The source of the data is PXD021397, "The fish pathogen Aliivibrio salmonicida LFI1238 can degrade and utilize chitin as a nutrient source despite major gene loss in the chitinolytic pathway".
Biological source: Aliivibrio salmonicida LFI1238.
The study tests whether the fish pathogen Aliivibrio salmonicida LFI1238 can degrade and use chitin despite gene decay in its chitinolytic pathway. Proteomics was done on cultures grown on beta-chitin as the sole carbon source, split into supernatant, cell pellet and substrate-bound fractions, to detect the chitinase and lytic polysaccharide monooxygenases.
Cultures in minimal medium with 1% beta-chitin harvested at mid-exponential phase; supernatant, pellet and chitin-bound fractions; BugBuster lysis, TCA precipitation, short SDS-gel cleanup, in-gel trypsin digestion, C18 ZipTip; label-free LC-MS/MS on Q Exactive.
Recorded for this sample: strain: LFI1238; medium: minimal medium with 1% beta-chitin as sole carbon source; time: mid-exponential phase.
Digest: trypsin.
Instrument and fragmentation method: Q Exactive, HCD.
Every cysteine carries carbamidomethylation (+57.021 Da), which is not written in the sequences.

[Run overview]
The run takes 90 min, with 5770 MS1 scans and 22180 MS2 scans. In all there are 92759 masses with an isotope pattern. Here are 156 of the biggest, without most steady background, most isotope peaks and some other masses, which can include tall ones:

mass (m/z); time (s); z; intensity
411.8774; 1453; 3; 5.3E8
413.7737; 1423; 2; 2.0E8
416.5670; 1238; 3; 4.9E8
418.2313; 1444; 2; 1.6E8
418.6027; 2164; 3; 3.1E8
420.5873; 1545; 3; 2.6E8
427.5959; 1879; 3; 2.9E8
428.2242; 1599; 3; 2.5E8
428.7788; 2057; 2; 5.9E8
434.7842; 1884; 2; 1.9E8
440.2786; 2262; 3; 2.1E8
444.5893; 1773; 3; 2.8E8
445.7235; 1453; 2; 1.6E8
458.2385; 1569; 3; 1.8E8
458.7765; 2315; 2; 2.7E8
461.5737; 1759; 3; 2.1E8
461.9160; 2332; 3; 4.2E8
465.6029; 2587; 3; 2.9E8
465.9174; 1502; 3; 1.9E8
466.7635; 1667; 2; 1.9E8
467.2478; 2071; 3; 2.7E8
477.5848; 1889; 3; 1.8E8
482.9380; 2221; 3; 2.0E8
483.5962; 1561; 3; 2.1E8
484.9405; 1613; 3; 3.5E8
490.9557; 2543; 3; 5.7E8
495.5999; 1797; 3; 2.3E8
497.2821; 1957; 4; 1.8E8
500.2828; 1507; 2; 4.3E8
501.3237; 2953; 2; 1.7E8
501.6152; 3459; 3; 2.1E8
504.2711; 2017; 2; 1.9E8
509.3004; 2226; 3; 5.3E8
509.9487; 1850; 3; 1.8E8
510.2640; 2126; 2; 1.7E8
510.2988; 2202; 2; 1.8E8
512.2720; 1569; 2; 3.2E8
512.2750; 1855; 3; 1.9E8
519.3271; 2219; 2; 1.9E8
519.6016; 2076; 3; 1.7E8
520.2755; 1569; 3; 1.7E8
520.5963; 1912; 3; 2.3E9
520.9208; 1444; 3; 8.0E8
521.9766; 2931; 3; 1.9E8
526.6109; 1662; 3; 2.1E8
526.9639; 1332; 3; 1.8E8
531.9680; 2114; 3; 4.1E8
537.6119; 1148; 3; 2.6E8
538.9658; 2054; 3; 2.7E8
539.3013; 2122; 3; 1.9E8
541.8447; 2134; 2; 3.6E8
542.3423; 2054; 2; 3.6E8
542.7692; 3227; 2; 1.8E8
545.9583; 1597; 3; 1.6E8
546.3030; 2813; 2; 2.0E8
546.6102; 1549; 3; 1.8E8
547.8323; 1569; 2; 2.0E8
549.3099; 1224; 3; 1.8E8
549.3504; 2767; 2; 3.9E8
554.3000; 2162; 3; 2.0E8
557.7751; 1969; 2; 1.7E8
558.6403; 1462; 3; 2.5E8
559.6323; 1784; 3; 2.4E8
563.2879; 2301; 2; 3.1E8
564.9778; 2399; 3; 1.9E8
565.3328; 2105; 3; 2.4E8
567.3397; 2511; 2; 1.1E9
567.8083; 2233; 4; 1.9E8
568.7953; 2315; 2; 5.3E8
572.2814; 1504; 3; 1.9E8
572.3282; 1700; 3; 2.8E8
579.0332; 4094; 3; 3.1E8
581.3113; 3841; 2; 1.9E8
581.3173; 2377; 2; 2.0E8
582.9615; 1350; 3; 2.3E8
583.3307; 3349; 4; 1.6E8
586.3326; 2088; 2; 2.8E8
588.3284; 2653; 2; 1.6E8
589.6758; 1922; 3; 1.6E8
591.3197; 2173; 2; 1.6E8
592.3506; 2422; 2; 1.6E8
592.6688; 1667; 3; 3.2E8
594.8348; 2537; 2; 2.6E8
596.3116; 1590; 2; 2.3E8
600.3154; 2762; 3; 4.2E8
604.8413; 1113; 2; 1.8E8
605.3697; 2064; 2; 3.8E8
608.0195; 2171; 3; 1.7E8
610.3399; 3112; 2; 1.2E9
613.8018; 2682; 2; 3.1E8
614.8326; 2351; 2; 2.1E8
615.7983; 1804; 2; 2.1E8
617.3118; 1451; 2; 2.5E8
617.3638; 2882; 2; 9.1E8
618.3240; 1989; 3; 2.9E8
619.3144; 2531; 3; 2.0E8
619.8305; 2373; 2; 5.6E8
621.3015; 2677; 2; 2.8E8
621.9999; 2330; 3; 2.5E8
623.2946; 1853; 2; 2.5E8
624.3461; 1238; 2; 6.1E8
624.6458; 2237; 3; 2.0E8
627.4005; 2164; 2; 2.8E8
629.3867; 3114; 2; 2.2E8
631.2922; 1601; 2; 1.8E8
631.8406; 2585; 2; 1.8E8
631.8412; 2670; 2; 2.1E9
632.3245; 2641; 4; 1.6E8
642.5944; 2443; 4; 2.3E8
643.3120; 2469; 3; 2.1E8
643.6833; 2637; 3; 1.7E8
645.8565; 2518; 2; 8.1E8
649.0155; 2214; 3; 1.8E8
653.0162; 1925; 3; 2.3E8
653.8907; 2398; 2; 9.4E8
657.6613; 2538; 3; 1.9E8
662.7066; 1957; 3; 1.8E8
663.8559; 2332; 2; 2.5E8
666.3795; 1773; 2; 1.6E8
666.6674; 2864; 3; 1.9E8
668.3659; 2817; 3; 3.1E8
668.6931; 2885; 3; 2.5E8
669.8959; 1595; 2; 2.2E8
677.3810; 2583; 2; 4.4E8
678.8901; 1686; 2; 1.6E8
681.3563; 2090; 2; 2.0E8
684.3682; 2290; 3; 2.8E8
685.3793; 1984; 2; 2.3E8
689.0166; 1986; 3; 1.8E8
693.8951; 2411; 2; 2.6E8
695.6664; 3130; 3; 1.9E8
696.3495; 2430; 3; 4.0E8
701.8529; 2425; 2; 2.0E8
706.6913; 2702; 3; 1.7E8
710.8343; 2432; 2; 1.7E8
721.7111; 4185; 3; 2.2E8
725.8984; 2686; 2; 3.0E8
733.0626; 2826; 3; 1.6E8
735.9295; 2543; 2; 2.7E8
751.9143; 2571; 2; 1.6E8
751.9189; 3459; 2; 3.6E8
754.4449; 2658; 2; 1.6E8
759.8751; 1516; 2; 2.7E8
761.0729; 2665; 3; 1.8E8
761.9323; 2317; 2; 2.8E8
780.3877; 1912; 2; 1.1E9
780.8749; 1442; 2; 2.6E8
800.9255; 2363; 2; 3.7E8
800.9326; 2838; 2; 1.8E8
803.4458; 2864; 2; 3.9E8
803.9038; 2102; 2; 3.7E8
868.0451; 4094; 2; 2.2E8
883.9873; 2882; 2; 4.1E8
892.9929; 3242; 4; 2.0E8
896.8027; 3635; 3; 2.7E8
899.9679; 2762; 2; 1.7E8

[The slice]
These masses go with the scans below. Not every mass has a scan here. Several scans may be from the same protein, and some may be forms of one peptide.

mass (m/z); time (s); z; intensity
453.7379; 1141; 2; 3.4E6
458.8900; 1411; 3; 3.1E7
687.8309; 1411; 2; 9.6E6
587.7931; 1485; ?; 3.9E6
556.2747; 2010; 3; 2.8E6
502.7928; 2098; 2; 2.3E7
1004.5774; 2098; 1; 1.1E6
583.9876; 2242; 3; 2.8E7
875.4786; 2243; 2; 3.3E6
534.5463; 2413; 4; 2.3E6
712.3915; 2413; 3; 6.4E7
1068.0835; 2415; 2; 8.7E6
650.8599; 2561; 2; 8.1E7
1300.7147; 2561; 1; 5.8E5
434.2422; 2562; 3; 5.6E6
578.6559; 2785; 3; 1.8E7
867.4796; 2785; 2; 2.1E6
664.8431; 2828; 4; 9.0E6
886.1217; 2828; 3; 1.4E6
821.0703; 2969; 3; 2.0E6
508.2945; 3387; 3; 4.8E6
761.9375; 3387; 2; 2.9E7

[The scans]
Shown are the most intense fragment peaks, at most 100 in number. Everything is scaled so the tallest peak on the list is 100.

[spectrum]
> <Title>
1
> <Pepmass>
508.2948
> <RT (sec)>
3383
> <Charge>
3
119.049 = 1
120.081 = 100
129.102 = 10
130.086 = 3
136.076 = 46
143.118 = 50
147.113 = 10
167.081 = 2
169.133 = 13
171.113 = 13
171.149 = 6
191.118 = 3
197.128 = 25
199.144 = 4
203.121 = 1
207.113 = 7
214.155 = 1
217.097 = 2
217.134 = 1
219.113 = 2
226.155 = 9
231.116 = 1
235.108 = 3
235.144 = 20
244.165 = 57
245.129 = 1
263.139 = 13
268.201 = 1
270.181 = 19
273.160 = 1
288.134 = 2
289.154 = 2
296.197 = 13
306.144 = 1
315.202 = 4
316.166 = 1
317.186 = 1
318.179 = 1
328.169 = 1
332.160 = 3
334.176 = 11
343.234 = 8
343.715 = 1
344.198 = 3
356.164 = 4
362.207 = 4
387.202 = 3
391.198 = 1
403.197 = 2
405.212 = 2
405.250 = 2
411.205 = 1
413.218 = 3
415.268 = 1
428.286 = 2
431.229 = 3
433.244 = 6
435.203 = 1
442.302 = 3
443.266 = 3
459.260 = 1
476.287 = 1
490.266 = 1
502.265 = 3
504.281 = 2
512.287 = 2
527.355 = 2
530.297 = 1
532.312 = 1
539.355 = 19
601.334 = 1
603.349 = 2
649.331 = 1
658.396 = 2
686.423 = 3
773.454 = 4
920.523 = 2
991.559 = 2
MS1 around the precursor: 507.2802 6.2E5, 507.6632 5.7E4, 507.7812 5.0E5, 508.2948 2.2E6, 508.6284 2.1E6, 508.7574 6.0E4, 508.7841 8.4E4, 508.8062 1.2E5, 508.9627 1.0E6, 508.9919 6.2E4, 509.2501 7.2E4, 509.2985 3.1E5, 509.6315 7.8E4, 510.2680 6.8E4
Annotated peaks: {"147.113": "y1 +K", "244.165": "y2 +P", "343.234": "y3 +V", "442.302": "y4 +V", "539.355": "y5 +P", "270.181": "y5++", "686.423": "y6 +F", "343.715": "y6++", "773.454": "y7 +S", "920.523": "y8 +F", "991.559": "y9 +A", "171.113": "b2 +GI", "334.176": "b3 +Y", "433.244": "b4 +V", "532.312": "b5 +V", "603.349": "b6 +A", "129.102": "y1-H2O", "130.086": "y1-NH3", "226.155": "y2-H2O", "316.166": "b3-H2O", "143.118": "a2", "405.250": "a4", "169.133": "internal-PV-CO", "171.149": "internal-VV-CO", "191.118": "internal-AF-CO", "197.128": "internal-PV", "199.144": "internal-VV", "207.113": "internal-FS-CO", "217.097": "internal-FS-H2O", "217.134": "internal-FP-CO", "219.113": "internal-AF", "235.108": "internal-FS", "235.144": "internal-YV-CO", "245.129": "internal-FP", "263.139": "internal-YV", "288.134": "internal-AFS-H2O", "296.197": "internal-PVV", "306.144": "internal-AFS", "318.179": "internal-VAF", "332.160": "internal-SFP", "344.198": "internal-FPV", "362.207": "internal-YVV", "405.212": "internal-VAFS", "431.229": "internal-SFPV", "443.266": "internal-FPVV", "120.081": "immonium F", "136.076": "immonium Y"}
Assignment: GIYVVAFSFPVVPK - 99%
Source protein: 2-amino-3-ketobutyrate coenzyme A ligase (kbl, B6ESA3)

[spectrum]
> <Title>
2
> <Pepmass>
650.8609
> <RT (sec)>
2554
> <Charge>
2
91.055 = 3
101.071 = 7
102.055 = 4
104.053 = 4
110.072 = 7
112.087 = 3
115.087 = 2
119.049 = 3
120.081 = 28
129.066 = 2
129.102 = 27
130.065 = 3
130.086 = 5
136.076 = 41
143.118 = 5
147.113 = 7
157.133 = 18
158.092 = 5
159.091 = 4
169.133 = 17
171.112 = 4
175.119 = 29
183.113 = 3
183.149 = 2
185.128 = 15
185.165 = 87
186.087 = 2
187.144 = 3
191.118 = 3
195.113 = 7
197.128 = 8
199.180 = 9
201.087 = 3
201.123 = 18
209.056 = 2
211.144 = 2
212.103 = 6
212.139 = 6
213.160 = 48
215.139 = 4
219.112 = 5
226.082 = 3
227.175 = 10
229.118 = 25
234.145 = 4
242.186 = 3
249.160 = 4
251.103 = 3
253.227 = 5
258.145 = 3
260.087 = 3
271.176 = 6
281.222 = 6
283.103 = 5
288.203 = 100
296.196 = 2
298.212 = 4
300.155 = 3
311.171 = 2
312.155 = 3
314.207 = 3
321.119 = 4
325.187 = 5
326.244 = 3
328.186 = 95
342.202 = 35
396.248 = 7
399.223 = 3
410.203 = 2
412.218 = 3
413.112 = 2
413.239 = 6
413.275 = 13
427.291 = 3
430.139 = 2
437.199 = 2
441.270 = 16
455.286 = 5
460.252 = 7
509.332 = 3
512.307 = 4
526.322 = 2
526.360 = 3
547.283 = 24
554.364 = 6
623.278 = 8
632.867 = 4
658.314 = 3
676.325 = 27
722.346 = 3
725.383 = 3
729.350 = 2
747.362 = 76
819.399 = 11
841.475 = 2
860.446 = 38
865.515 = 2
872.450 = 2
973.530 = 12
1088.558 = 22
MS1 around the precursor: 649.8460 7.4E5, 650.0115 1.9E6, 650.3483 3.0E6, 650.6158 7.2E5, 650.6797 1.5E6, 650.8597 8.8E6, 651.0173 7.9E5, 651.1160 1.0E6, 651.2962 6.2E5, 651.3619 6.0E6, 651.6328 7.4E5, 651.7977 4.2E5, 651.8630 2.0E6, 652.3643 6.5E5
Annotated peaks: {"175.119": "y1 +R", "288.203": "y2 +L", "460.252": "y4 +GD", "547.283": "y5 +S", "676.325": "y6 +E", "747.362": "y7 +A", "860.446": "y8 +L", "973.530": "y9 +L", "1088.558": "y10 +D", "213.160": "b2 +VL", "328.186": "b3 +D", "441.270": "b4 +L", "158.092": "y1-NH3", "271.176": "y2-NH3", "658.314": "y6-H2O", "729.350": "y7-H2O", "185.165": "a2", "413.275": "a4", "157.133": "internal-LA-CO", "185.128": "internal-LA", "199.180": "internal-LL-CO", "201.087": "internal-AE", "201.123": "internal-LD-CO", "227.175": "internal-LL", "229.118": "internal-LD", "260.087": "internal-SGD", "298.212": "internal-LLA", "342.202": "internal-LDL", "413.239": "internal-DLLA", "455.286": "internal-LDLL", "102.055": "immonium E", "112.087": "immonium R-NH3"}
Assignment: VLDLLAESGDLR - 99%
Source protein: 2-amino-3-ketobutyrate coenzyme A ligase (kbl, B6ESA3)

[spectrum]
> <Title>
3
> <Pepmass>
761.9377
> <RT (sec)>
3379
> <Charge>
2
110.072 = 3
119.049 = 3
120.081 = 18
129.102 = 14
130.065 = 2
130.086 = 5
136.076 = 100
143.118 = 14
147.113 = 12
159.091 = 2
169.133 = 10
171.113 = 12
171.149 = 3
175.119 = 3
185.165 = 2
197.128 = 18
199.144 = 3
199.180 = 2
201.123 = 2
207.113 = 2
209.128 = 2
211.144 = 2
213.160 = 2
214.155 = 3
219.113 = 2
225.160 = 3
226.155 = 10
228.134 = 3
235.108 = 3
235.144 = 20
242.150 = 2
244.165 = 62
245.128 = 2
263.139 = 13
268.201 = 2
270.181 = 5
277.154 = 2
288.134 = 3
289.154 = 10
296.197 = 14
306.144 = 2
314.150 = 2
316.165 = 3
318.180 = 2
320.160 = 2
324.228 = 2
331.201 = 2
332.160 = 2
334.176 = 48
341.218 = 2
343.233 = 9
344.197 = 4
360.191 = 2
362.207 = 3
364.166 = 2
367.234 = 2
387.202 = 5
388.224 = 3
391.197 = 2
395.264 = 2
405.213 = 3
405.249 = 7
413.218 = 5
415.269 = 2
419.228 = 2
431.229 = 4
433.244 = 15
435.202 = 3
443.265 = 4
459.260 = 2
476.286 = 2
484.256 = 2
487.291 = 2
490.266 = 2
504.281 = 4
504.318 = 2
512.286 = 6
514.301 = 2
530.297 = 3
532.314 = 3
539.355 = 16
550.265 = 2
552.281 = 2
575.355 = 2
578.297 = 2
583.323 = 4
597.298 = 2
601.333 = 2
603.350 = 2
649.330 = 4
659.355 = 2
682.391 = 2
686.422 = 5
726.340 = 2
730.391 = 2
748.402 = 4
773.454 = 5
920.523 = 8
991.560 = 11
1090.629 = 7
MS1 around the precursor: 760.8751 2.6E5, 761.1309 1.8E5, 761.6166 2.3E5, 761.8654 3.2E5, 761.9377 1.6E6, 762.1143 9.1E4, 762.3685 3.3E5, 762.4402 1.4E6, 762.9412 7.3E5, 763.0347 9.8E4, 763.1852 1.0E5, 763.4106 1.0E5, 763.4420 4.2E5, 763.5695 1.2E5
The same neutral mass as scan 1, at another charge and at about the same time. Shared peaks include that scan's y1, y2, y3, y5, y6, y7, y8 and y9.
Annotated peaks: {"147.113": "y1 +K", "244.165": "y2 +P", "343.233": "y3 +V", "539.355": "y5 +PV", "686.422": "y6 +F", "773.454": "y7 +S", "920.523": "y8 +F", "991.560": "y9 +A", "1090.629": "y10 +V", "171.113": "b2 +GI", "334.176": "b3 +Y", "433.244": "b4 +V", "532.314": "b5 +V", "603.350": "b6 +A", "129.102": "y1-H2O", "130.086": "y1-NH3", "226.155": "y2-H2O", "316.165": "b3-H2O", "514.301": "b5-H2O", "143.118": "a2", "405.249": "a4", "504.318": "a5", "575.355": "a6", "169.133": "internal-PV-CO", "171.149": "internal-VV-CO", "197.128": "internal-PV", "199.144": "internal-VV", "207.113": "internal-FS-CO", "219.113": "internal-AF", "235.108": "internal-FS", "235.144": "internal-YV-CO", "245.128": "internal-FP", "263.139": "internal-YV", "270.181": "internal-VVA", "277.154": "internal-IY", "288.134": "internal-AFS-H2O", "296.197": "internal-PVV", "306.144": "internal-AFS", "314.150": "internal-SFP-H2O", "318.180": "internal-VAF", "332.160": "internal-SFP", "344.197": "internal-FPV", "362.207": "internal-YVV", "405.213": "internal-VAFS", "431.229": "internal-SFPV", "443.265": "internal-FPVV", "120.081": "immonium F", "136.076": "immonium Y"}
Assignment: GIYVVAFSFPVVPK - 99%
Source protein: 2-amino-3-ketobutyrate coenzyme A ligase (kbl, B6ESA3)

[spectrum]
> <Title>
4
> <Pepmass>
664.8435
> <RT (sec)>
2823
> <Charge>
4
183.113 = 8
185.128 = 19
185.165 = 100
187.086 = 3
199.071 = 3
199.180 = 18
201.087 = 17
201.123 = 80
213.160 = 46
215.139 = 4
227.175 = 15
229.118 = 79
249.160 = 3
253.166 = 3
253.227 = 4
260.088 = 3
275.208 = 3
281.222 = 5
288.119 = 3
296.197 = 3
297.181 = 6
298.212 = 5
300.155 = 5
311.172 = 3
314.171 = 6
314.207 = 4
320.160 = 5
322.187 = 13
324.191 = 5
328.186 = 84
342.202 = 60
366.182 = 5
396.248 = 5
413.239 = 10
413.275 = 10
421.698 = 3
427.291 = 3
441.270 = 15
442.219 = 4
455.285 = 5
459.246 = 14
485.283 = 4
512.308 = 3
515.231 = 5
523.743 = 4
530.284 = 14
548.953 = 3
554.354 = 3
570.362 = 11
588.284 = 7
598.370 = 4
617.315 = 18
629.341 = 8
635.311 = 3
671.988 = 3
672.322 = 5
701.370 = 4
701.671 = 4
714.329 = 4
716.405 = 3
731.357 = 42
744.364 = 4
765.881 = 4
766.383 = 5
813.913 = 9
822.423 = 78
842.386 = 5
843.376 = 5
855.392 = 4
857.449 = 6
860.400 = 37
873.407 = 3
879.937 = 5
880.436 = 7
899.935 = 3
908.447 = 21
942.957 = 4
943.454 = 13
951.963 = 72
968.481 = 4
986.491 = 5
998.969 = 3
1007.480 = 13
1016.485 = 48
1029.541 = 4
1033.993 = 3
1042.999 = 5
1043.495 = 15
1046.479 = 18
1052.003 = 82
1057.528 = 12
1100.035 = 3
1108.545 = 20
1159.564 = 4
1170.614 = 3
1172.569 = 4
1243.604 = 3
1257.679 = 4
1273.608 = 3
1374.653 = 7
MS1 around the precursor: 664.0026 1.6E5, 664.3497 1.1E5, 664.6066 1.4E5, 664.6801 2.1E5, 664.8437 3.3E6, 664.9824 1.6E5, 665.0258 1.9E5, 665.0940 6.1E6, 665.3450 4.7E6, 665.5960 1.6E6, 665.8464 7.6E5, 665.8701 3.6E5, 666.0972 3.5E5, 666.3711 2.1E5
Relative to scan 2, this peptide measures about 1355.64 Da heavier. The peaks in common include that scan's b2, b3 and b4.
Annotated peaks: {"322.187": "y2 +FR", "459.246": "y3 +H", "530.284": "y4 +A", "617.315": "y5 +S", "731.357": "y6 +N", "366.182": "y6++", "860.400": "y7 +E", "1046.479": "y8 +W", "523.743": "y8++", "1159.564": "y9 +L", "1273.608": "y10 +N", "1374.653": "y11 +T", "765.881": "y12++ +R", "822.423": "y13++ +L", "879.937": "y14++ +D", "908.447": "y15++ +G", "951.963": "y16++ +S", "1016.485": "y17++ +E", "1052.003": "y18++ +A", "701.671": "y18+++", "1108.545": "y19++ +L", "213.160": "b2 +VL", "328.186": "b3 +D", "441.270": "b4 +L", "554.354": "b5 +L", "442.219": "y3-NH3", "300.155": "y5-H2O++", "714.329": "y6-NH3", "842.386": "y7-H2O", "843.376": "y7-NH3", "421.698": "y7-H2O++", "515.231": "y8-NH3++", "813.913": "y13-NH3++", "899.935": "y15-NH3++", "942.957": "y16-H2O++", "943.454": "y16-NH3++", "1007.480": "y17-H2O++", "1042.999": "y18-H2O++", "1043.495": "y18-NH3++", "1100.035": "y19-NH3++", "185.165": "a2", "413.275": "a4", "185.128": "internal-LA", "199.180": "internal-LL-CO", "201.087": "internal-AE", "201.123": "internal-LD-CO", "227.175": "internal-LL", "229.118": "internal-LD", "260.088": "internal-SGD", "288.119": "internal-AES", "298.212": "internal-LLA", "314.171": "internal-LAE", "342.202": "internal-LDL", "413.239": "internal-DLLA", "455.285": "internal-LDLL", "485.283": "internal-LRTN", "766.383": "y12++ isotope", "880.436": "y14++ isotope"}
Assignment: VLDLLAESGDLRTNLWENSAHFR - 99%
Source protein: 2-amino-3-ketobutyrate coenzyme A ligase (kbl, B6ESA3)

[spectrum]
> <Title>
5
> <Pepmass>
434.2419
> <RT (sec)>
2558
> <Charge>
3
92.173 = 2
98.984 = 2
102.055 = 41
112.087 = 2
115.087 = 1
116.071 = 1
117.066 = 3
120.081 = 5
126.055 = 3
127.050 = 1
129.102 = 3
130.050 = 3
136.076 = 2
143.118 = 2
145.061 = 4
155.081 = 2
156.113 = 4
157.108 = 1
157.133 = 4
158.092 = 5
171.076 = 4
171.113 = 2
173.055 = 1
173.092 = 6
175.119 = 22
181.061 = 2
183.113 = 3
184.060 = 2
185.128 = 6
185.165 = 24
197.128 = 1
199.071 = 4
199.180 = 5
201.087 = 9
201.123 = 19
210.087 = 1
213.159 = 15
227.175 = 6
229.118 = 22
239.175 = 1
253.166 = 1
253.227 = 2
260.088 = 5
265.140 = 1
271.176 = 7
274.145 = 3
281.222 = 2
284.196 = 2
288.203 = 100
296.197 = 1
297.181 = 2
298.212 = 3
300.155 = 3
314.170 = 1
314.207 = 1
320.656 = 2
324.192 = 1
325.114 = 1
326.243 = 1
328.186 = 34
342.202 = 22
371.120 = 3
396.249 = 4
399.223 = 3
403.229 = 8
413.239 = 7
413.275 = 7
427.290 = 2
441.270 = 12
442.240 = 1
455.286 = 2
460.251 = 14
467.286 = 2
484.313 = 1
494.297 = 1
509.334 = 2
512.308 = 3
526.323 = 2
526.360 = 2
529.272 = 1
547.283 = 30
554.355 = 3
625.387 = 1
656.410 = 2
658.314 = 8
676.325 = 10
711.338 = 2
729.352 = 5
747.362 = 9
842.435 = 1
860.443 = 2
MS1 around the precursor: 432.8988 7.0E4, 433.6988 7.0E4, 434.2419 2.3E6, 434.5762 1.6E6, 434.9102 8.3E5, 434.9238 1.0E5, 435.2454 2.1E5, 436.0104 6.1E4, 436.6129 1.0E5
Same neutral mass as scan 2, at another charge and at about the same time. The peaks in common include scan 2's b4, y1, y2, y4, y5, y6, y7 and y8.
Annotated peaks: {"175.119": "y1 +R", "288.203": "y2 +L", "403.229": "y3 +D", "460.251": "y4 +G", "547.283": "y5 +S", "274.145": "y5++", "676.325": "y6 +E", "747.362": "y7 +A", "860.443": "y8 +L", "213.159": "b2 +VL", "328.186": "b3 +D", "441.270": "b4 +L", "554.355": "b5 +L", "625.387": "b6 +A", "157.108": "y1-H2O", "158.092": "y1-NH3", "271.176": "y2-NH3", "442.240": "y4-H2O", "529.272": "y5-H2O", "265.140": "y5-H2O++", "658.314": "y6-H2O", "729.352": "y7-H2O", "842.435": "y8-H2O", "185.165": "a2", "413.275": "a4", "526.360": "a5", "117.066": "internal-SG-CO", "127.050": "internal-SG-H2O", "145.061": "internal-SG", "157.133": "internal-LA-CO", "173.055": "internal-GD", "173.092": "internal-AE-CO", "185.128": "internal-LA", "199.180": "internal-LL-CO", "201.087": "internal-AE", "201.123": "internal-LD-CO", "227.175": "internal-LL", "229.118": "internal-LD", "260.088": "internal-SGD", "298.212": "internal-LLA", "314.170": "internal-LAE", "342.202": "internal-LDL", "413.239": "internal-DLLA", "455.286": "internal-LDLL", "102.055": "immonium E", "112.087": "immonium R-NH3"}
Assignment: VLDLLAESGDLR - 99%
Source protein: 2-amino-3-ketobutyrate coenzyme A ligase (kbl, B6ESA3)

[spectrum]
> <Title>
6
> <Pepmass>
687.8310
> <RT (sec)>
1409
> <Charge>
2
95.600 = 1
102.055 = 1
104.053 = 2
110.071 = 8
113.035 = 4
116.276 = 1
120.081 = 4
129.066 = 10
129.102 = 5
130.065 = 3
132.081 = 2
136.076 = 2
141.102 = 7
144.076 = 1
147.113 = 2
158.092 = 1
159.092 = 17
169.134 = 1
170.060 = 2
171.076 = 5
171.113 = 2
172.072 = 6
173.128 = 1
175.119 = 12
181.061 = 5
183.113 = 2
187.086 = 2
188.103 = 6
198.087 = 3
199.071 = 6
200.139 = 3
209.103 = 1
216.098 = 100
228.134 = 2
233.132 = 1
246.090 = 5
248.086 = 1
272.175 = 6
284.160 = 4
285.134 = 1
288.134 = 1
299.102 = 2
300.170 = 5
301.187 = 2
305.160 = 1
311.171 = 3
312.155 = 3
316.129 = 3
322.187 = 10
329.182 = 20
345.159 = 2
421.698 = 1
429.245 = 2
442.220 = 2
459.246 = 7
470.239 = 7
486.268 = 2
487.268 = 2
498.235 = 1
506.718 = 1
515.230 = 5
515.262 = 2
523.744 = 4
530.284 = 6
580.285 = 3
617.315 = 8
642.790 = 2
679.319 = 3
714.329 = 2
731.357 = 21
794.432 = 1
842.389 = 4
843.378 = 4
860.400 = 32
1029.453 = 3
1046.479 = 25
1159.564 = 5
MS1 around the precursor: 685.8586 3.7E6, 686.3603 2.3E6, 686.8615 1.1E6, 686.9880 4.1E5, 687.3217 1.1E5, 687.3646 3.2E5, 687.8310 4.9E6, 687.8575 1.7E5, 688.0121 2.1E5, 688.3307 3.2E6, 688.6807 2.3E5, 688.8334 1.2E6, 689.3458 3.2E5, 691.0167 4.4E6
Compared with scan 4, the neutral mass is about 1281.70 Da lighter. The peaks in common include scan 4's y3, y4, y5, y6, y7, y8, y8++ and y9.
Annotated peaks: {"175.119": "y1 +R", "322.187": "y2 +F", "459.246": "y3 +H", "530.284": "y4 +A", "617.315": "y5 +S", "731.357": "y6 +N", "860.400": "y7 +E", "1046.479": "y8 +W", "523.744": "y8++", "1159.564": "y9 +L", "580.285": "y9++", "216.098": "b2 +TN", "329.182": "b3 +L", "515.262": "b4 +W", "158.092": "y1-NH3", "305.160": "y2-NH3", "442.220": "y3-NH3", "714.329": "y6-NH3", "842.389": "y7-H2O", "843.378": "y7-NH3", "421.698": "y7-H2O++", "1029.453": "y8-NH3", "515.230": "y8-NH3++", "198.087": "b2-H2O", "199.071": "b2-NH3", "311.171": "b3-H2O", "312.155": "b3-NH3", "498.235": "b4-NH3", "188.103": "a2", "301.187": "a3", "487.268": "a4", "679.319": "p-NH3++", "200.139": "internal-NL-CO", "209.103": "internal-AH", "228.134": "internal-NL", "272.175": "internal-LW-CO", "285.134": "internal-HF", "288.134": "internal-WE-CO", "300.170": "internal-LW", "316.129": "internal-WE", "102.055": "immonium E", "110.071": "immonium H", "120.081": "immonium F", "159.092": "immonium W"}
Assignment: TNLWENSAHFR - 99%
Source protein: 2-amino-3-ketobutyrate coenzyme A ligase (kbl, B6ESA3)

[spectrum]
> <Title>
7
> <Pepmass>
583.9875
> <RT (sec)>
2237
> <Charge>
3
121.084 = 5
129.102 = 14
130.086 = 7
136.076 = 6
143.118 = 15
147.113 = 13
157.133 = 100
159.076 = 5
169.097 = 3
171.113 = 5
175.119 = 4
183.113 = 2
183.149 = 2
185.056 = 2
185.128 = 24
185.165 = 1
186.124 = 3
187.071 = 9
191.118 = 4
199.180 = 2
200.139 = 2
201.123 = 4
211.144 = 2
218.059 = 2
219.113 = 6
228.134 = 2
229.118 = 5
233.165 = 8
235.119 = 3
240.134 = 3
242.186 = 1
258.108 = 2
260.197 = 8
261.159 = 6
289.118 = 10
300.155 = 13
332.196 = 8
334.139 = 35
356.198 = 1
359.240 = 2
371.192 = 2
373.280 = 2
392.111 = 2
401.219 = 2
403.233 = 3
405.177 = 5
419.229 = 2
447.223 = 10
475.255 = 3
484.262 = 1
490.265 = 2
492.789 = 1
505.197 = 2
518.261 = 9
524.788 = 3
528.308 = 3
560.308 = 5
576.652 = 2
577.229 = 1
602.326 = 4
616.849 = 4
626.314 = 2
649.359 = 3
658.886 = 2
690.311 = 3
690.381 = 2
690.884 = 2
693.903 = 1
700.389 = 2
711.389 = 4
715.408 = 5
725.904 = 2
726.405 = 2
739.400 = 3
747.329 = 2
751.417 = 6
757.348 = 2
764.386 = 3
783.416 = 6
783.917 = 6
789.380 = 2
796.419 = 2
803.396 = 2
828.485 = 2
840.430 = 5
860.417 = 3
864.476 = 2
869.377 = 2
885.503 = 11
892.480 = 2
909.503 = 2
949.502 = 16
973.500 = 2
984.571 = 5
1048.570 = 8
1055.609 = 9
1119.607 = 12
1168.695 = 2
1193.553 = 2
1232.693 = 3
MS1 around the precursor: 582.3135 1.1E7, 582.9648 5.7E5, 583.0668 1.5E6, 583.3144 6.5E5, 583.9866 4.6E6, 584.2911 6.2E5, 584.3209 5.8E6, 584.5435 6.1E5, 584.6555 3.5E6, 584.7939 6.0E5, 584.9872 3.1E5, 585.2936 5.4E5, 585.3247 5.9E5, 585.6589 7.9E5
Annotated peaks: {"147.113": "y1 +K", "260.197": "y2 +I", "373.280": "y3 +I", "649.359": "y5 +M[Oxidation]E", "764.386": "y6 +D", "892.480": "y7 +K", "949.502": "y8 +G", "475.255": "y8++", "1048.570": "y9 +V", "524.788": "y9++", "1119.607": "y10 +A", "560.308": "y10++", "1232.693": "y11 +I", "616.849": "y11++", "690.381": "y12++ +F", "725.904": "y13++ +A", "783.416": "y14++ +D", "185.128": "b2 +AI", "300.155": "b3 +D", "371.192": "b4 +A", "518.261": "b5 +F", "129.102": "y1-H2O", "130.086": "y1-NH3", "242.186": "y2-H2O", "700.389": "y6-CH4SO", "828.485": "y7-CH4SO", "885.503": "y8-CH4SO", "984.571": "y9-CH4SO", "492.789": "y9-CH4SO++", "1055.609": "y10-CH4SO", "528.308": "y10-CH4SO++", "1168.695": "y11-CH4SO", "693.903": "y13-CH4SO++", "751.417": "y14-CH4SO++", "157.133": "a2", "490.265": "a5", "143.118": "internal-AV-CO", "159.076": "internal-DA-CO", "171.113": "internal-AV", "186.124": "internal-GK", "187.071": "internal-DA", "191.118": "internal-AF-CO", "201.123": "internal-ID-CO", "219.113": "internal-AF", "228.134": "internal-AVG", "229.118": "internal-ID", "233.165": "internal-FI-CO", "261.159": "internal-FI", "332.196": "internal-AFI", "334.139": "internal-DAF", "392.111": "internal-DM[Oxidation]E", "403.233": "internal-AFIA", "447.223": "internal-IDAF", "505.197": "internal-DM[Oxidation]EI", "690.884": "y12++ isotope", "726.405": "y13++ isotope", "783.917": "y14++ isotope"}
Assignment: AIDAFIAVGKDM[Oxidation]EIIK - 99%
Source protein: 2-amino-3-ketobutyrate coenzyme A ligase (kbl, B6ESA3)

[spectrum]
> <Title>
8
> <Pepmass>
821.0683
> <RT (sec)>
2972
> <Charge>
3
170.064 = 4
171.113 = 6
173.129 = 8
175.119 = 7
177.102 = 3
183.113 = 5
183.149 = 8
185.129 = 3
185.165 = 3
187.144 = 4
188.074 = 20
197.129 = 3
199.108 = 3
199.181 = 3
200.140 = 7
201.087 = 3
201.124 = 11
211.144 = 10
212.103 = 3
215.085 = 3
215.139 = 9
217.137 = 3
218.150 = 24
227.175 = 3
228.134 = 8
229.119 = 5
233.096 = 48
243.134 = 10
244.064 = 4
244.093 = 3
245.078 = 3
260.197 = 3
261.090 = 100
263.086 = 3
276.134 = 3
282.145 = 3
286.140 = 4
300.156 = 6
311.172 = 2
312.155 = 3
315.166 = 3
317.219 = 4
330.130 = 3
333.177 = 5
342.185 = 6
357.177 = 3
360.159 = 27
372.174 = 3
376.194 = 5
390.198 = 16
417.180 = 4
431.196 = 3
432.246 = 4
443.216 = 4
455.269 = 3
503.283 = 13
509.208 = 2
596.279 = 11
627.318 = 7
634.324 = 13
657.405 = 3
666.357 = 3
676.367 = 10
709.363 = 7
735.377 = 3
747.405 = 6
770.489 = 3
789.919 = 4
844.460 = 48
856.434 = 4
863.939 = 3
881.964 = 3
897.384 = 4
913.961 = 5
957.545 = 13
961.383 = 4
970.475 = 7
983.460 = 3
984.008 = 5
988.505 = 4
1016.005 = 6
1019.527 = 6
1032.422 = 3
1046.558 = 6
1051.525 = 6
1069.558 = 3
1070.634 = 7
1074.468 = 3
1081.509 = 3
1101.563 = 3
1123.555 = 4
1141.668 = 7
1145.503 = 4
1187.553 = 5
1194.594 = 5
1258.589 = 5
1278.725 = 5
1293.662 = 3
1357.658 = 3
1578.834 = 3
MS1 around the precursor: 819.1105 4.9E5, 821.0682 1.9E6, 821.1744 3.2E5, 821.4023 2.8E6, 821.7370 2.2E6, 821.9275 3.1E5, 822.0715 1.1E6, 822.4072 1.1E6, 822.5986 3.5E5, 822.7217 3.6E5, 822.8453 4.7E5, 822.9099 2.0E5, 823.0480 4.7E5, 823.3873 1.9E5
Annotated peaks: {"218.150": "y2 +AK", "333.177": "y3 +D", "390.198": "y4 +G", "503.283": "y5 +L", "634.324": "y6 +M", "747.405": "y7 +I", "844.460": "y8 +P", "957.545": "y9 +I", "1070.634": "y10 +I", "1141.668": "y11 +A", "1278.725": "y12 +H", "1578.834": "y16", "789.919": "y16++", "913.961": "y18++ +TM[Oxidation]", "1016.005": "y20++ +GF", "1051.525": "y21++ +A", "261.090": "b2 +ME", "360.159": "b3 +V", "431.196": "b4 +A", "200.140": "y2-H2O", "201.124": "y2-NH3", "315.166": "y3-H2O", "881.964": "y18-CH4SO++", "984.008": "y20-CH4SO++", "1019.527": "y21-CH4SO++", "233.096": "a2", "171.113": "internal-VA", "183.149": "internal-IP-CO", "185.129": "internal-AI", "199.181": "internal-II-CO", "211.144": "internal-IP", "227.175": "internal-II", "228.134": "internal-VAG", "229.119": "internal-EV", "244.093": "internal-GAD", "276.134": "internal-AGF", "282.145": "internal-EVA-H2O", "286.140": "internal-LGD", "300.156": "internal-EVA", "342.185": "internal-PIM", "357.177": "internal-EVAG", "417.180": "internal-MLGD", "455.269": "internal-IPIM", "627.318": "internal-PIMLGD"}
Assignment: MEVAGFTM[Oxidation]GGADHAIIPIMLGDAK - 99%
Source protein: 2-amino-3-ketobutyrate coenzyme A ligase (kbl, B6ESA3)

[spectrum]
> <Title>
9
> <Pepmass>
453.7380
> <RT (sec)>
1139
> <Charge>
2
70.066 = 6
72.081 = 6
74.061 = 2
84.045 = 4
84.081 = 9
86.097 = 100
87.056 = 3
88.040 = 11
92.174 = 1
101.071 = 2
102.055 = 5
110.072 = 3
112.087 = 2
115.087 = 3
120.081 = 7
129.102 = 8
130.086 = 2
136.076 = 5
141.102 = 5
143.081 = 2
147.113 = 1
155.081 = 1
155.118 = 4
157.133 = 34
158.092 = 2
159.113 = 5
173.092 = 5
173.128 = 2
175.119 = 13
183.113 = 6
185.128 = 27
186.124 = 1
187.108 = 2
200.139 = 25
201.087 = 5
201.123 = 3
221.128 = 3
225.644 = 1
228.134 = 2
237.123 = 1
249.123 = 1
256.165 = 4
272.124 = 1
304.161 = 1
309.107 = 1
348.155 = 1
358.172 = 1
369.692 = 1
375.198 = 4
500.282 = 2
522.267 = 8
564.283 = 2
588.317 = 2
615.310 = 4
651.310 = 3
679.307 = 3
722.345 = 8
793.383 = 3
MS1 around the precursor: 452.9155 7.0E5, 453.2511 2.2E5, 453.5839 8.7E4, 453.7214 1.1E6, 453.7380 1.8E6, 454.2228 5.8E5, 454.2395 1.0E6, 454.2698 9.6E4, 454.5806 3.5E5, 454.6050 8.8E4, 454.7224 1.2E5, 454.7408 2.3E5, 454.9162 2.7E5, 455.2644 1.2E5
Annotated peaks: {"175.119": "y1 +R", "304.161": "y2 +E", "375.198": "y3 +A", "522.267": "y4 +F", "651.310": "y5 +E", "722.345": "y6 +A", "793.383": "y7 +A", "185.128": "b2 +LA", "256.165": "b3 +A", "158.092": "y1-NH3", "358.172": "y3-NH3", "157.133": "a2", "115.087": "internal-AA-CO", "143.081": "internal-AA", "173.092": "internal-AE-CO", "201.087": "internal-AE", "272.124": "internal-AAE", "348.155": "internal-AEF", "84.045": "immonium E-H2O", "86.097": "immonium L/I", "102.055": "immonium E", "112.087": "immonium R-NH3", "120.081": "immonium F"}
Assignment: LAAEFAER - 99%
Source protein: 2-amino-3-ketobutyrate coenzyme A ligase (kbl, B6ESA3)

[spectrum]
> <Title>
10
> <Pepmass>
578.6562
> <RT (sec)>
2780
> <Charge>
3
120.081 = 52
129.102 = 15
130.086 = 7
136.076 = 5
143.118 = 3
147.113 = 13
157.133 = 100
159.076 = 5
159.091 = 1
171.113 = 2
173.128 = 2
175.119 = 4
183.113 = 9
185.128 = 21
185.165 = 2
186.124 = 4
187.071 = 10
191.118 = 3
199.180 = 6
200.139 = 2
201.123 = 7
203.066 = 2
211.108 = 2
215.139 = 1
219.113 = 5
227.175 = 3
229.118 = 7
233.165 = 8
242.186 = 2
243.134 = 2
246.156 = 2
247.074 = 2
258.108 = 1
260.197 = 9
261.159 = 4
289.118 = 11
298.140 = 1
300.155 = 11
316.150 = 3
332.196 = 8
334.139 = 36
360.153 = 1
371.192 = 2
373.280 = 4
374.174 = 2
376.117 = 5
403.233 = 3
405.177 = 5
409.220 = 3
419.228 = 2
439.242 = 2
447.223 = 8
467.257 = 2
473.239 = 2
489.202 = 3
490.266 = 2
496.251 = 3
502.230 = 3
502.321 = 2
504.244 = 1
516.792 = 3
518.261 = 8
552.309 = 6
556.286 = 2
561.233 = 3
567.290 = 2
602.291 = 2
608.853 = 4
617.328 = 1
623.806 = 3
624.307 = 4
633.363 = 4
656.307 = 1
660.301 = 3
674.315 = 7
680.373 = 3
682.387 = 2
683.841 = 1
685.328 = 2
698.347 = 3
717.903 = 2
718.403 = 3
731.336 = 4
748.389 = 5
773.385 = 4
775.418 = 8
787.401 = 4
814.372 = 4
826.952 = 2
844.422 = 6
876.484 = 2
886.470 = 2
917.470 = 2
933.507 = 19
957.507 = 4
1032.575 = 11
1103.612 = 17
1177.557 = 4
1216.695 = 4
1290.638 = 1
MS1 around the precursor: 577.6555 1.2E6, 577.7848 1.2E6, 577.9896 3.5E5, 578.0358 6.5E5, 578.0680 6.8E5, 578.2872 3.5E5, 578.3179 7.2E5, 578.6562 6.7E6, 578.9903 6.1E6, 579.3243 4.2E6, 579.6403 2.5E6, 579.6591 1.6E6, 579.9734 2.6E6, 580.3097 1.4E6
Against scan 7, this peptide measures about 15.99 Da lighter. Shared peaks include that scan's b2, b3, b4, b5, y1, y2 and y3. Shifted by that mass, divided by the ion's charge: that scan's y5 to 633.363, y6 to 748.389, y7 to 876.484, y8 to 933.507, y8++ to 467.257.
Annotated peaks: {"147.113": "y1 +K", "260.197": "y2 +I", "373.280": "y3 +I", "502.321": "y4 +E", "633.363": "y5 +M", "748.389": "y6 +D", "876.484": "y7 +K", "933.507": "y8 +G", "467.257": "y8++", "1032.575": "y9 +V", "516.792": "y9++", "1103.612": "y10 +A", "552.309": "y10++", "1216.695": "y11 +I", "608.853": "y11++", "682.387": "y12++ +F", "717.903": "y13++ +A", "775.418": "y14++ +D", "185.128": "b2 +AI", "300.155": "b3 +D", "371.192": "b4 +A", "518.261": "b5 +F", "129.102": "y1-H2O", "130.086": "y1-NH3", "242.186": "y2-H2O", "157.133": "a2", "490.266": "a5", "143.118": "internal-AV-CO", "159.076": "internal-DA-CO", "171.113": "internal-AV", "186.124": "internal-GK", "187.071": "internal-DA", "191.118": "internal-AF-CO", "199.180": "internal-II-CO", "201.123": "internal-ID-CO", "215.139": "internal-EI-CO", "219.113": "internal-AF", "227.175": "internal-II", "229.118": "internal-ID", "233.165": "internal-FI-CO", "243.134": "internal-EI", "247.074": "internal-DM", "261.159": "internal-FI", "332.196": "internal-AFI", "334.139": "internal-DAF", "374.174": "internal-MEI", "376.117": "internal-DME", "403.233": "internal-AFIA", "447.223": "internal-IDAF", "489.202": "internal-DMEI", "120.081": "immonium F", "718.403": "y13++ isotope"}
Assignment: AIDAFIAVGKDMEIIK - 99%
Source protein: 2-amino-3-ketobutyrate coenzyme A ligase (kbl, B6ESA3)

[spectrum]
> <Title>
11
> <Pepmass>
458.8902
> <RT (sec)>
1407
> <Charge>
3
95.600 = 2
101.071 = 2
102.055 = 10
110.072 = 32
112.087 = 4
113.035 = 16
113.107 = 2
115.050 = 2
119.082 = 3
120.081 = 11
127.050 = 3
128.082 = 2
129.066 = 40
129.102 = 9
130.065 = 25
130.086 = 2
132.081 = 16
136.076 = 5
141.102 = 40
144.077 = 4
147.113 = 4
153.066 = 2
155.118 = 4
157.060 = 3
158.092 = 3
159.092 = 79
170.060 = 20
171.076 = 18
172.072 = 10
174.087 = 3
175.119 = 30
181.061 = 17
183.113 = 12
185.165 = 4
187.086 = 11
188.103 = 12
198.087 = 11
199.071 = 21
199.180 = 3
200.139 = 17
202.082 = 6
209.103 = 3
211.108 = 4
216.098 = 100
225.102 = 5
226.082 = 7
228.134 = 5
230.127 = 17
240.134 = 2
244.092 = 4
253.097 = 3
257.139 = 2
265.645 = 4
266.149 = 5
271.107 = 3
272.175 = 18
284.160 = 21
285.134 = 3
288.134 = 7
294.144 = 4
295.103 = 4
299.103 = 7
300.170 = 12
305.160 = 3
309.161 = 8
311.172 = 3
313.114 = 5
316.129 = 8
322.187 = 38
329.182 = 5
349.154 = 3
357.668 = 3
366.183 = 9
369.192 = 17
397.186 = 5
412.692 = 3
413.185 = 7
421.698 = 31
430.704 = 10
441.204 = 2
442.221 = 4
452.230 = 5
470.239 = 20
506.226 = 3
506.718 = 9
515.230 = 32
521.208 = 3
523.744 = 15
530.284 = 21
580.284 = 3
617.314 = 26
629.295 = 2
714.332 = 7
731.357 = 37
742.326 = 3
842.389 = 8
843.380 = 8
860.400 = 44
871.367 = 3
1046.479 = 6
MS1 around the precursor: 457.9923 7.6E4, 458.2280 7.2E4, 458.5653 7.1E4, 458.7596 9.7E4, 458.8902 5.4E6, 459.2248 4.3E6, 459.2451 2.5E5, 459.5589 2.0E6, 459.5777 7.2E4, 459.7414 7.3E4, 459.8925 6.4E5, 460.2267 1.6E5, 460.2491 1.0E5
Same neutral mass as scan 6, in a different charge state and at about the same time. The peaks in common include that scan's y2, y4, y5, y6, y7, y8, y8++ and y9++.
Annotated peaks: {"175.119": "y1 +R", "322.187": "y2 +F", "230.127": "y3++ +H", "530.284": "y4 +A", "265.645": "y4++", "617.314": "y5 +S", "309.161": "y5++", "731.357": "y6 +N", "366.183": "y6++", "860.400": "y7 +E", "430.704": "y7++", "1046.479": "y8 +W", "523.744": "y8++", "580.284": "y9++ +L", "216.098": "b2 +TN", "329.182": "b3 +L", "158.092": "y1-NH3", "305.160": "y2-NH3", "442.221": "y3-NH3", "714.332": "y6-NH3", "357.668": "y6-NH3++", "842.389": "y7-H2O", "843.380": "y7-NH3", "421.698": "y7-H2O++", "515.230": "y8-NH3++", "198.087": "b2-H2O", "199.071": "b2-NH3", "311.172": "b3-H2O", "188.103": "a2", "174.087": "internal-NS-CO", "200.139": "internal-NL-CO", "202.082": "internal-NS", "209.103": "internal-AH", "226.082": "internal-EN-H2O", "228.134": "internal-NL", "244.092": "internal-EN", "257.139": "internal-HF-CO", "272.175": "internal-LW-CO", "285.134": "internal-HF", "288.134": "internal-WE-CO", "300.170": "internal-LW", "316.129": "internal-WE", "102.055": "immonium E", "110.072": "immonium H", "112.087": "immonium R-NH3", "120.081": "immonium F", "159.092": "immonium W"}
Assignment: TNLWENSAHFR - 99%
Source protein: 2-amino-3-ketobutyrate coenzyme A ligase (kbl, B6ESA3)

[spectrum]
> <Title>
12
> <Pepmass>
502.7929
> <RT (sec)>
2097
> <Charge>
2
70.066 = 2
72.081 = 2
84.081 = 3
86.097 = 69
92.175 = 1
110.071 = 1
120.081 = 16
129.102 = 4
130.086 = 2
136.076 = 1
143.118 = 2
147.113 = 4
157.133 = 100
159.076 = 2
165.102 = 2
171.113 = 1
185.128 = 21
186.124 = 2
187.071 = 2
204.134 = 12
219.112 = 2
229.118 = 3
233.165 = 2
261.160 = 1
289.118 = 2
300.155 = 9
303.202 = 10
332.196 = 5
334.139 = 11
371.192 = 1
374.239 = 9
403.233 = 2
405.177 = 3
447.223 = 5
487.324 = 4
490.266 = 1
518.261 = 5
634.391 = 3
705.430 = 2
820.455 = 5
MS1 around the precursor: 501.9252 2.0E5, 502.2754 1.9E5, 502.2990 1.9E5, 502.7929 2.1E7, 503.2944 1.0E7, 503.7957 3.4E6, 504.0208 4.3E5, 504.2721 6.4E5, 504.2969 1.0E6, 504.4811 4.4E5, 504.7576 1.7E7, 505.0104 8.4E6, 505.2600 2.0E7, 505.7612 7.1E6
Compared with scan 10, the neutral mass is about 729.38 Da lighter. Recurring here: scan 10's b2, b3, b4, b5 and y1. Shifted by that mass: scan 10's y8 to 204.134 (y2 here), y9 to 303.202 (y3 here), y10 to 374.239 (y4 here), y11 to 487.324 (y5 here).
Annotated peaks: {"147.113": "y1 +K", "204.134": "y2 +G", "303.202": "y3 +V", "374.239": "y4 +A", "487.324": "y5 +I", "634.391": "y6 +F", "705.430": "y7 +A", "820.455": "y8 +D", "185.128": "b2 +AI", "300.155": "b3 +D", "371.192": "b4 +A", "518.261": "b5 +F", "129.102": "y1-H2O", "130.086": "y1-NH3", "186.124": "y2-H2O", "157.133": "a2", "490.266": "a5", "143.118": "internal-AV-CO", "159.076": "internal-DA-CO", "171.113": "internal-AV", "187.071": "internal-DA", "219.112": "internal-AF", "229.118": "internal-ID", "233.165": "internal-FI-CO", "261.160": "internal-FI", "332.196": "internal-AFI", "334.139": "internal-DAF", "403.233": "internal-AFIA", "447.223": "internal-IDAF", "72.081": "immonium V", "84.081": "immonium K-NH3", "86.097": "immonium L/I", "120.081": "immonium F"}
Assignment: AIDAFIAVGK - 99%
Source protein: 2-amino-3-ketobutyrate coenzyme A ligase (kbl, B6ESA3)

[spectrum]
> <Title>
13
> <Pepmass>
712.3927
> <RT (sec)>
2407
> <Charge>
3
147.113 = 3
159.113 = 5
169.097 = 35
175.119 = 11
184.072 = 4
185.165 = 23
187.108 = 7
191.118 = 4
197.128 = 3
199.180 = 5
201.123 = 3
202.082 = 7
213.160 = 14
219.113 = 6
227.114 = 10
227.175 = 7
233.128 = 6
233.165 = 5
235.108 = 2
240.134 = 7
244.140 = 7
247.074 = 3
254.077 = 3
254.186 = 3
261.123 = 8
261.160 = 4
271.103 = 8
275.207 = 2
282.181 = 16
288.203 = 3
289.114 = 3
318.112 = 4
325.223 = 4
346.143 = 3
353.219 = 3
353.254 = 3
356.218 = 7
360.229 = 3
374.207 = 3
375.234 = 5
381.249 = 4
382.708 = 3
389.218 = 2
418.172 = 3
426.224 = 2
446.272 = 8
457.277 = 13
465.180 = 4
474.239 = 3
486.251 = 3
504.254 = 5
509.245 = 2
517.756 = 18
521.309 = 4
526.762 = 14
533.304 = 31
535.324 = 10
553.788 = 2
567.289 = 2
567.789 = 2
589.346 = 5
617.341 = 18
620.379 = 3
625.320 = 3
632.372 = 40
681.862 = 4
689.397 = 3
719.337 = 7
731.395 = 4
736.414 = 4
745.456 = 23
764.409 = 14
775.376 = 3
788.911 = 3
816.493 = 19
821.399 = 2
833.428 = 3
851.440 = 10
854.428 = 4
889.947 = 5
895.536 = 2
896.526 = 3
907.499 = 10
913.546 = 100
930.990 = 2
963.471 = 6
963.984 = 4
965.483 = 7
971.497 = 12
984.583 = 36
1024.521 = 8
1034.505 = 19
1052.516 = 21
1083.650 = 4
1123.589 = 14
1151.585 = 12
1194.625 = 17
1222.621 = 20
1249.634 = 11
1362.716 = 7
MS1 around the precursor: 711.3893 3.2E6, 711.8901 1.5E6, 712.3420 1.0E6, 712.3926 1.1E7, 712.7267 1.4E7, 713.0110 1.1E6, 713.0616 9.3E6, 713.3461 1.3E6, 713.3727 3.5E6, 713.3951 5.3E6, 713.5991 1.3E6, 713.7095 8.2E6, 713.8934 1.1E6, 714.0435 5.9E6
Annotated peaks: {"175.119": "y1 +R", "288.203": "y2 +I", "375.234": "y3 +S", "446.272": "y4 +A", "533.304": "y5 +S", "632.372": "y6 +V", "745.456": "y7 +I", "816.493": "y8 +A", "913.546": "y9 +P", "457.277": "y9++", "984.583": "y10 +A", "1083.650": "y11 +V", "244.140": "b2 +SR", "504.254": "b4 +PY", "617.341": "b5 +L", "764.409": "b6 +F", "382.708": "b6++", "851.440": "b7 +S", "426.224": "b7++", "965.483": "b8 +N", "1052.516": "b9 +S", "526.762": "b9++", "1151.585": "b10 +V", "1222.621": "b11 +A", "895.536": "y9-H2O", "896.526": "y9-NH3", "227.114": "b2-NH3", "833.428": "b7-H2O", "474.239": "b8-H2O++", "1034.505": "b9-H2O", "517.756": "b9-H2O++", "567.289": "b10-H2O++", "589.346": "a5", "736.414": "a6", "1024.521": "a9", "1123.589": "a10", "1194.625": "a11", "159.113": "internal-SV-CO", "169.097": "internal-AP", "184.072": "internal-SN-H2O", "187.108": "internal-SV", "201.123": "internal-SI", "202.082": "internal-SN", "233.128": "internal-PY-CO", "233.165": "internal-LF-CO", "235.108": "internal-FS", "240.134": "internal-APA", "261.123": "internal-PY", "261.160": "internal-LF", "271.103": "internal-SNS-H2O", "282.181": "internal-PAI", "289.114": "internal-SNS", "353.219": "internal-APAI", "374.207": "internal-PYL", "381.249": "internal-PAIV", "567.789": "b10-H2O++ isotope"}
Assignment: SRPYLFSNSVAPAIVSASIR - 99%
Source protein: 2-amino-3-ketobutyrate coenzyme A ligase (kbl, B6ESA3)
Likely co-fragmented peptide: VLFAMDVLGNDWNKPYKK, charge 3, m/z 713.37; its peaks: y1 147.113, b2 213.160, y2 275.207, b3 360.229, y4 535.324, y10 1249.634, y11 1362.716

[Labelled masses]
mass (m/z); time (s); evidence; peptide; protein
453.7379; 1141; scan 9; LAAEFAER; kbl
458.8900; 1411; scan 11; TNLWENSAHFR; kbl
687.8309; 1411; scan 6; TNLWENSAHFR; kbl
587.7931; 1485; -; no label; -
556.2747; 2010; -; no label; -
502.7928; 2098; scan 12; AIDAFIAVGK; kbl
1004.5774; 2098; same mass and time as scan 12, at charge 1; AIDAFIAVGK; kbl
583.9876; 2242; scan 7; AIDAFIAVGKDM[Oxidation]EIIK; kbl
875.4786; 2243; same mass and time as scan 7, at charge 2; AIDAFIAVGKDM[Oxidation]EIIK; kbl
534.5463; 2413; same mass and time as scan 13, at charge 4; SRPYLFSNSVAPAIVSASIR; kbl
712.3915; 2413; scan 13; SRPYLFSNSVAPAIVSASIR; kbl
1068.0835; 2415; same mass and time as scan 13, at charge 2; SRPYLFSNSVAPAIVSASIR; kbl
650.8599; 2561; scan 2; VLDLLAESGDLR; kbl
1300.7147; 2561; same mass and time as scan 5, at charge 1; VLDLLAESGDLR; kbl
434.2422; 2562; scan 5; VLDLLAESGDLR; kbl
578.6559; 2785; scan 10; AIDAFIAVGKDMEIIK; kbl
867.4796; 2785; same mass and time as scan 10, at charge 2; AIDAFIAVGKDMEIIK; kbl
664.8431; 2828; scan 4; VLDLLAESGDLRTNLWENSAHFR; kbl
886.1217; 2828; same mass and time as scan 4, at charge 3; VLDLLAESGDLRTNLWENSAHFR; kbl
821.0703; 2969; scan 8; MEVAGFTM[Oxidation]GGADHAIIPIMLGDAK; kbl
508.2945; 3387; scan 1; GIYVVAFSFPVVPK; kbl
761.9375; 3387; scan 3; GIYVVAFSFPVVPK; kbl

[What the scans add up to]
- Scans 1, 2, 3, 4, 5, 6, 7, 8, 9, 10, 11, 12 and 13: 9 peptides of 2-amino-3-ketobutyrate coenzyme A ligase (kbl, B6ESA3). These scans cover residues 268-310, 313-344, 349-362 and 383-398 of its 398 residues.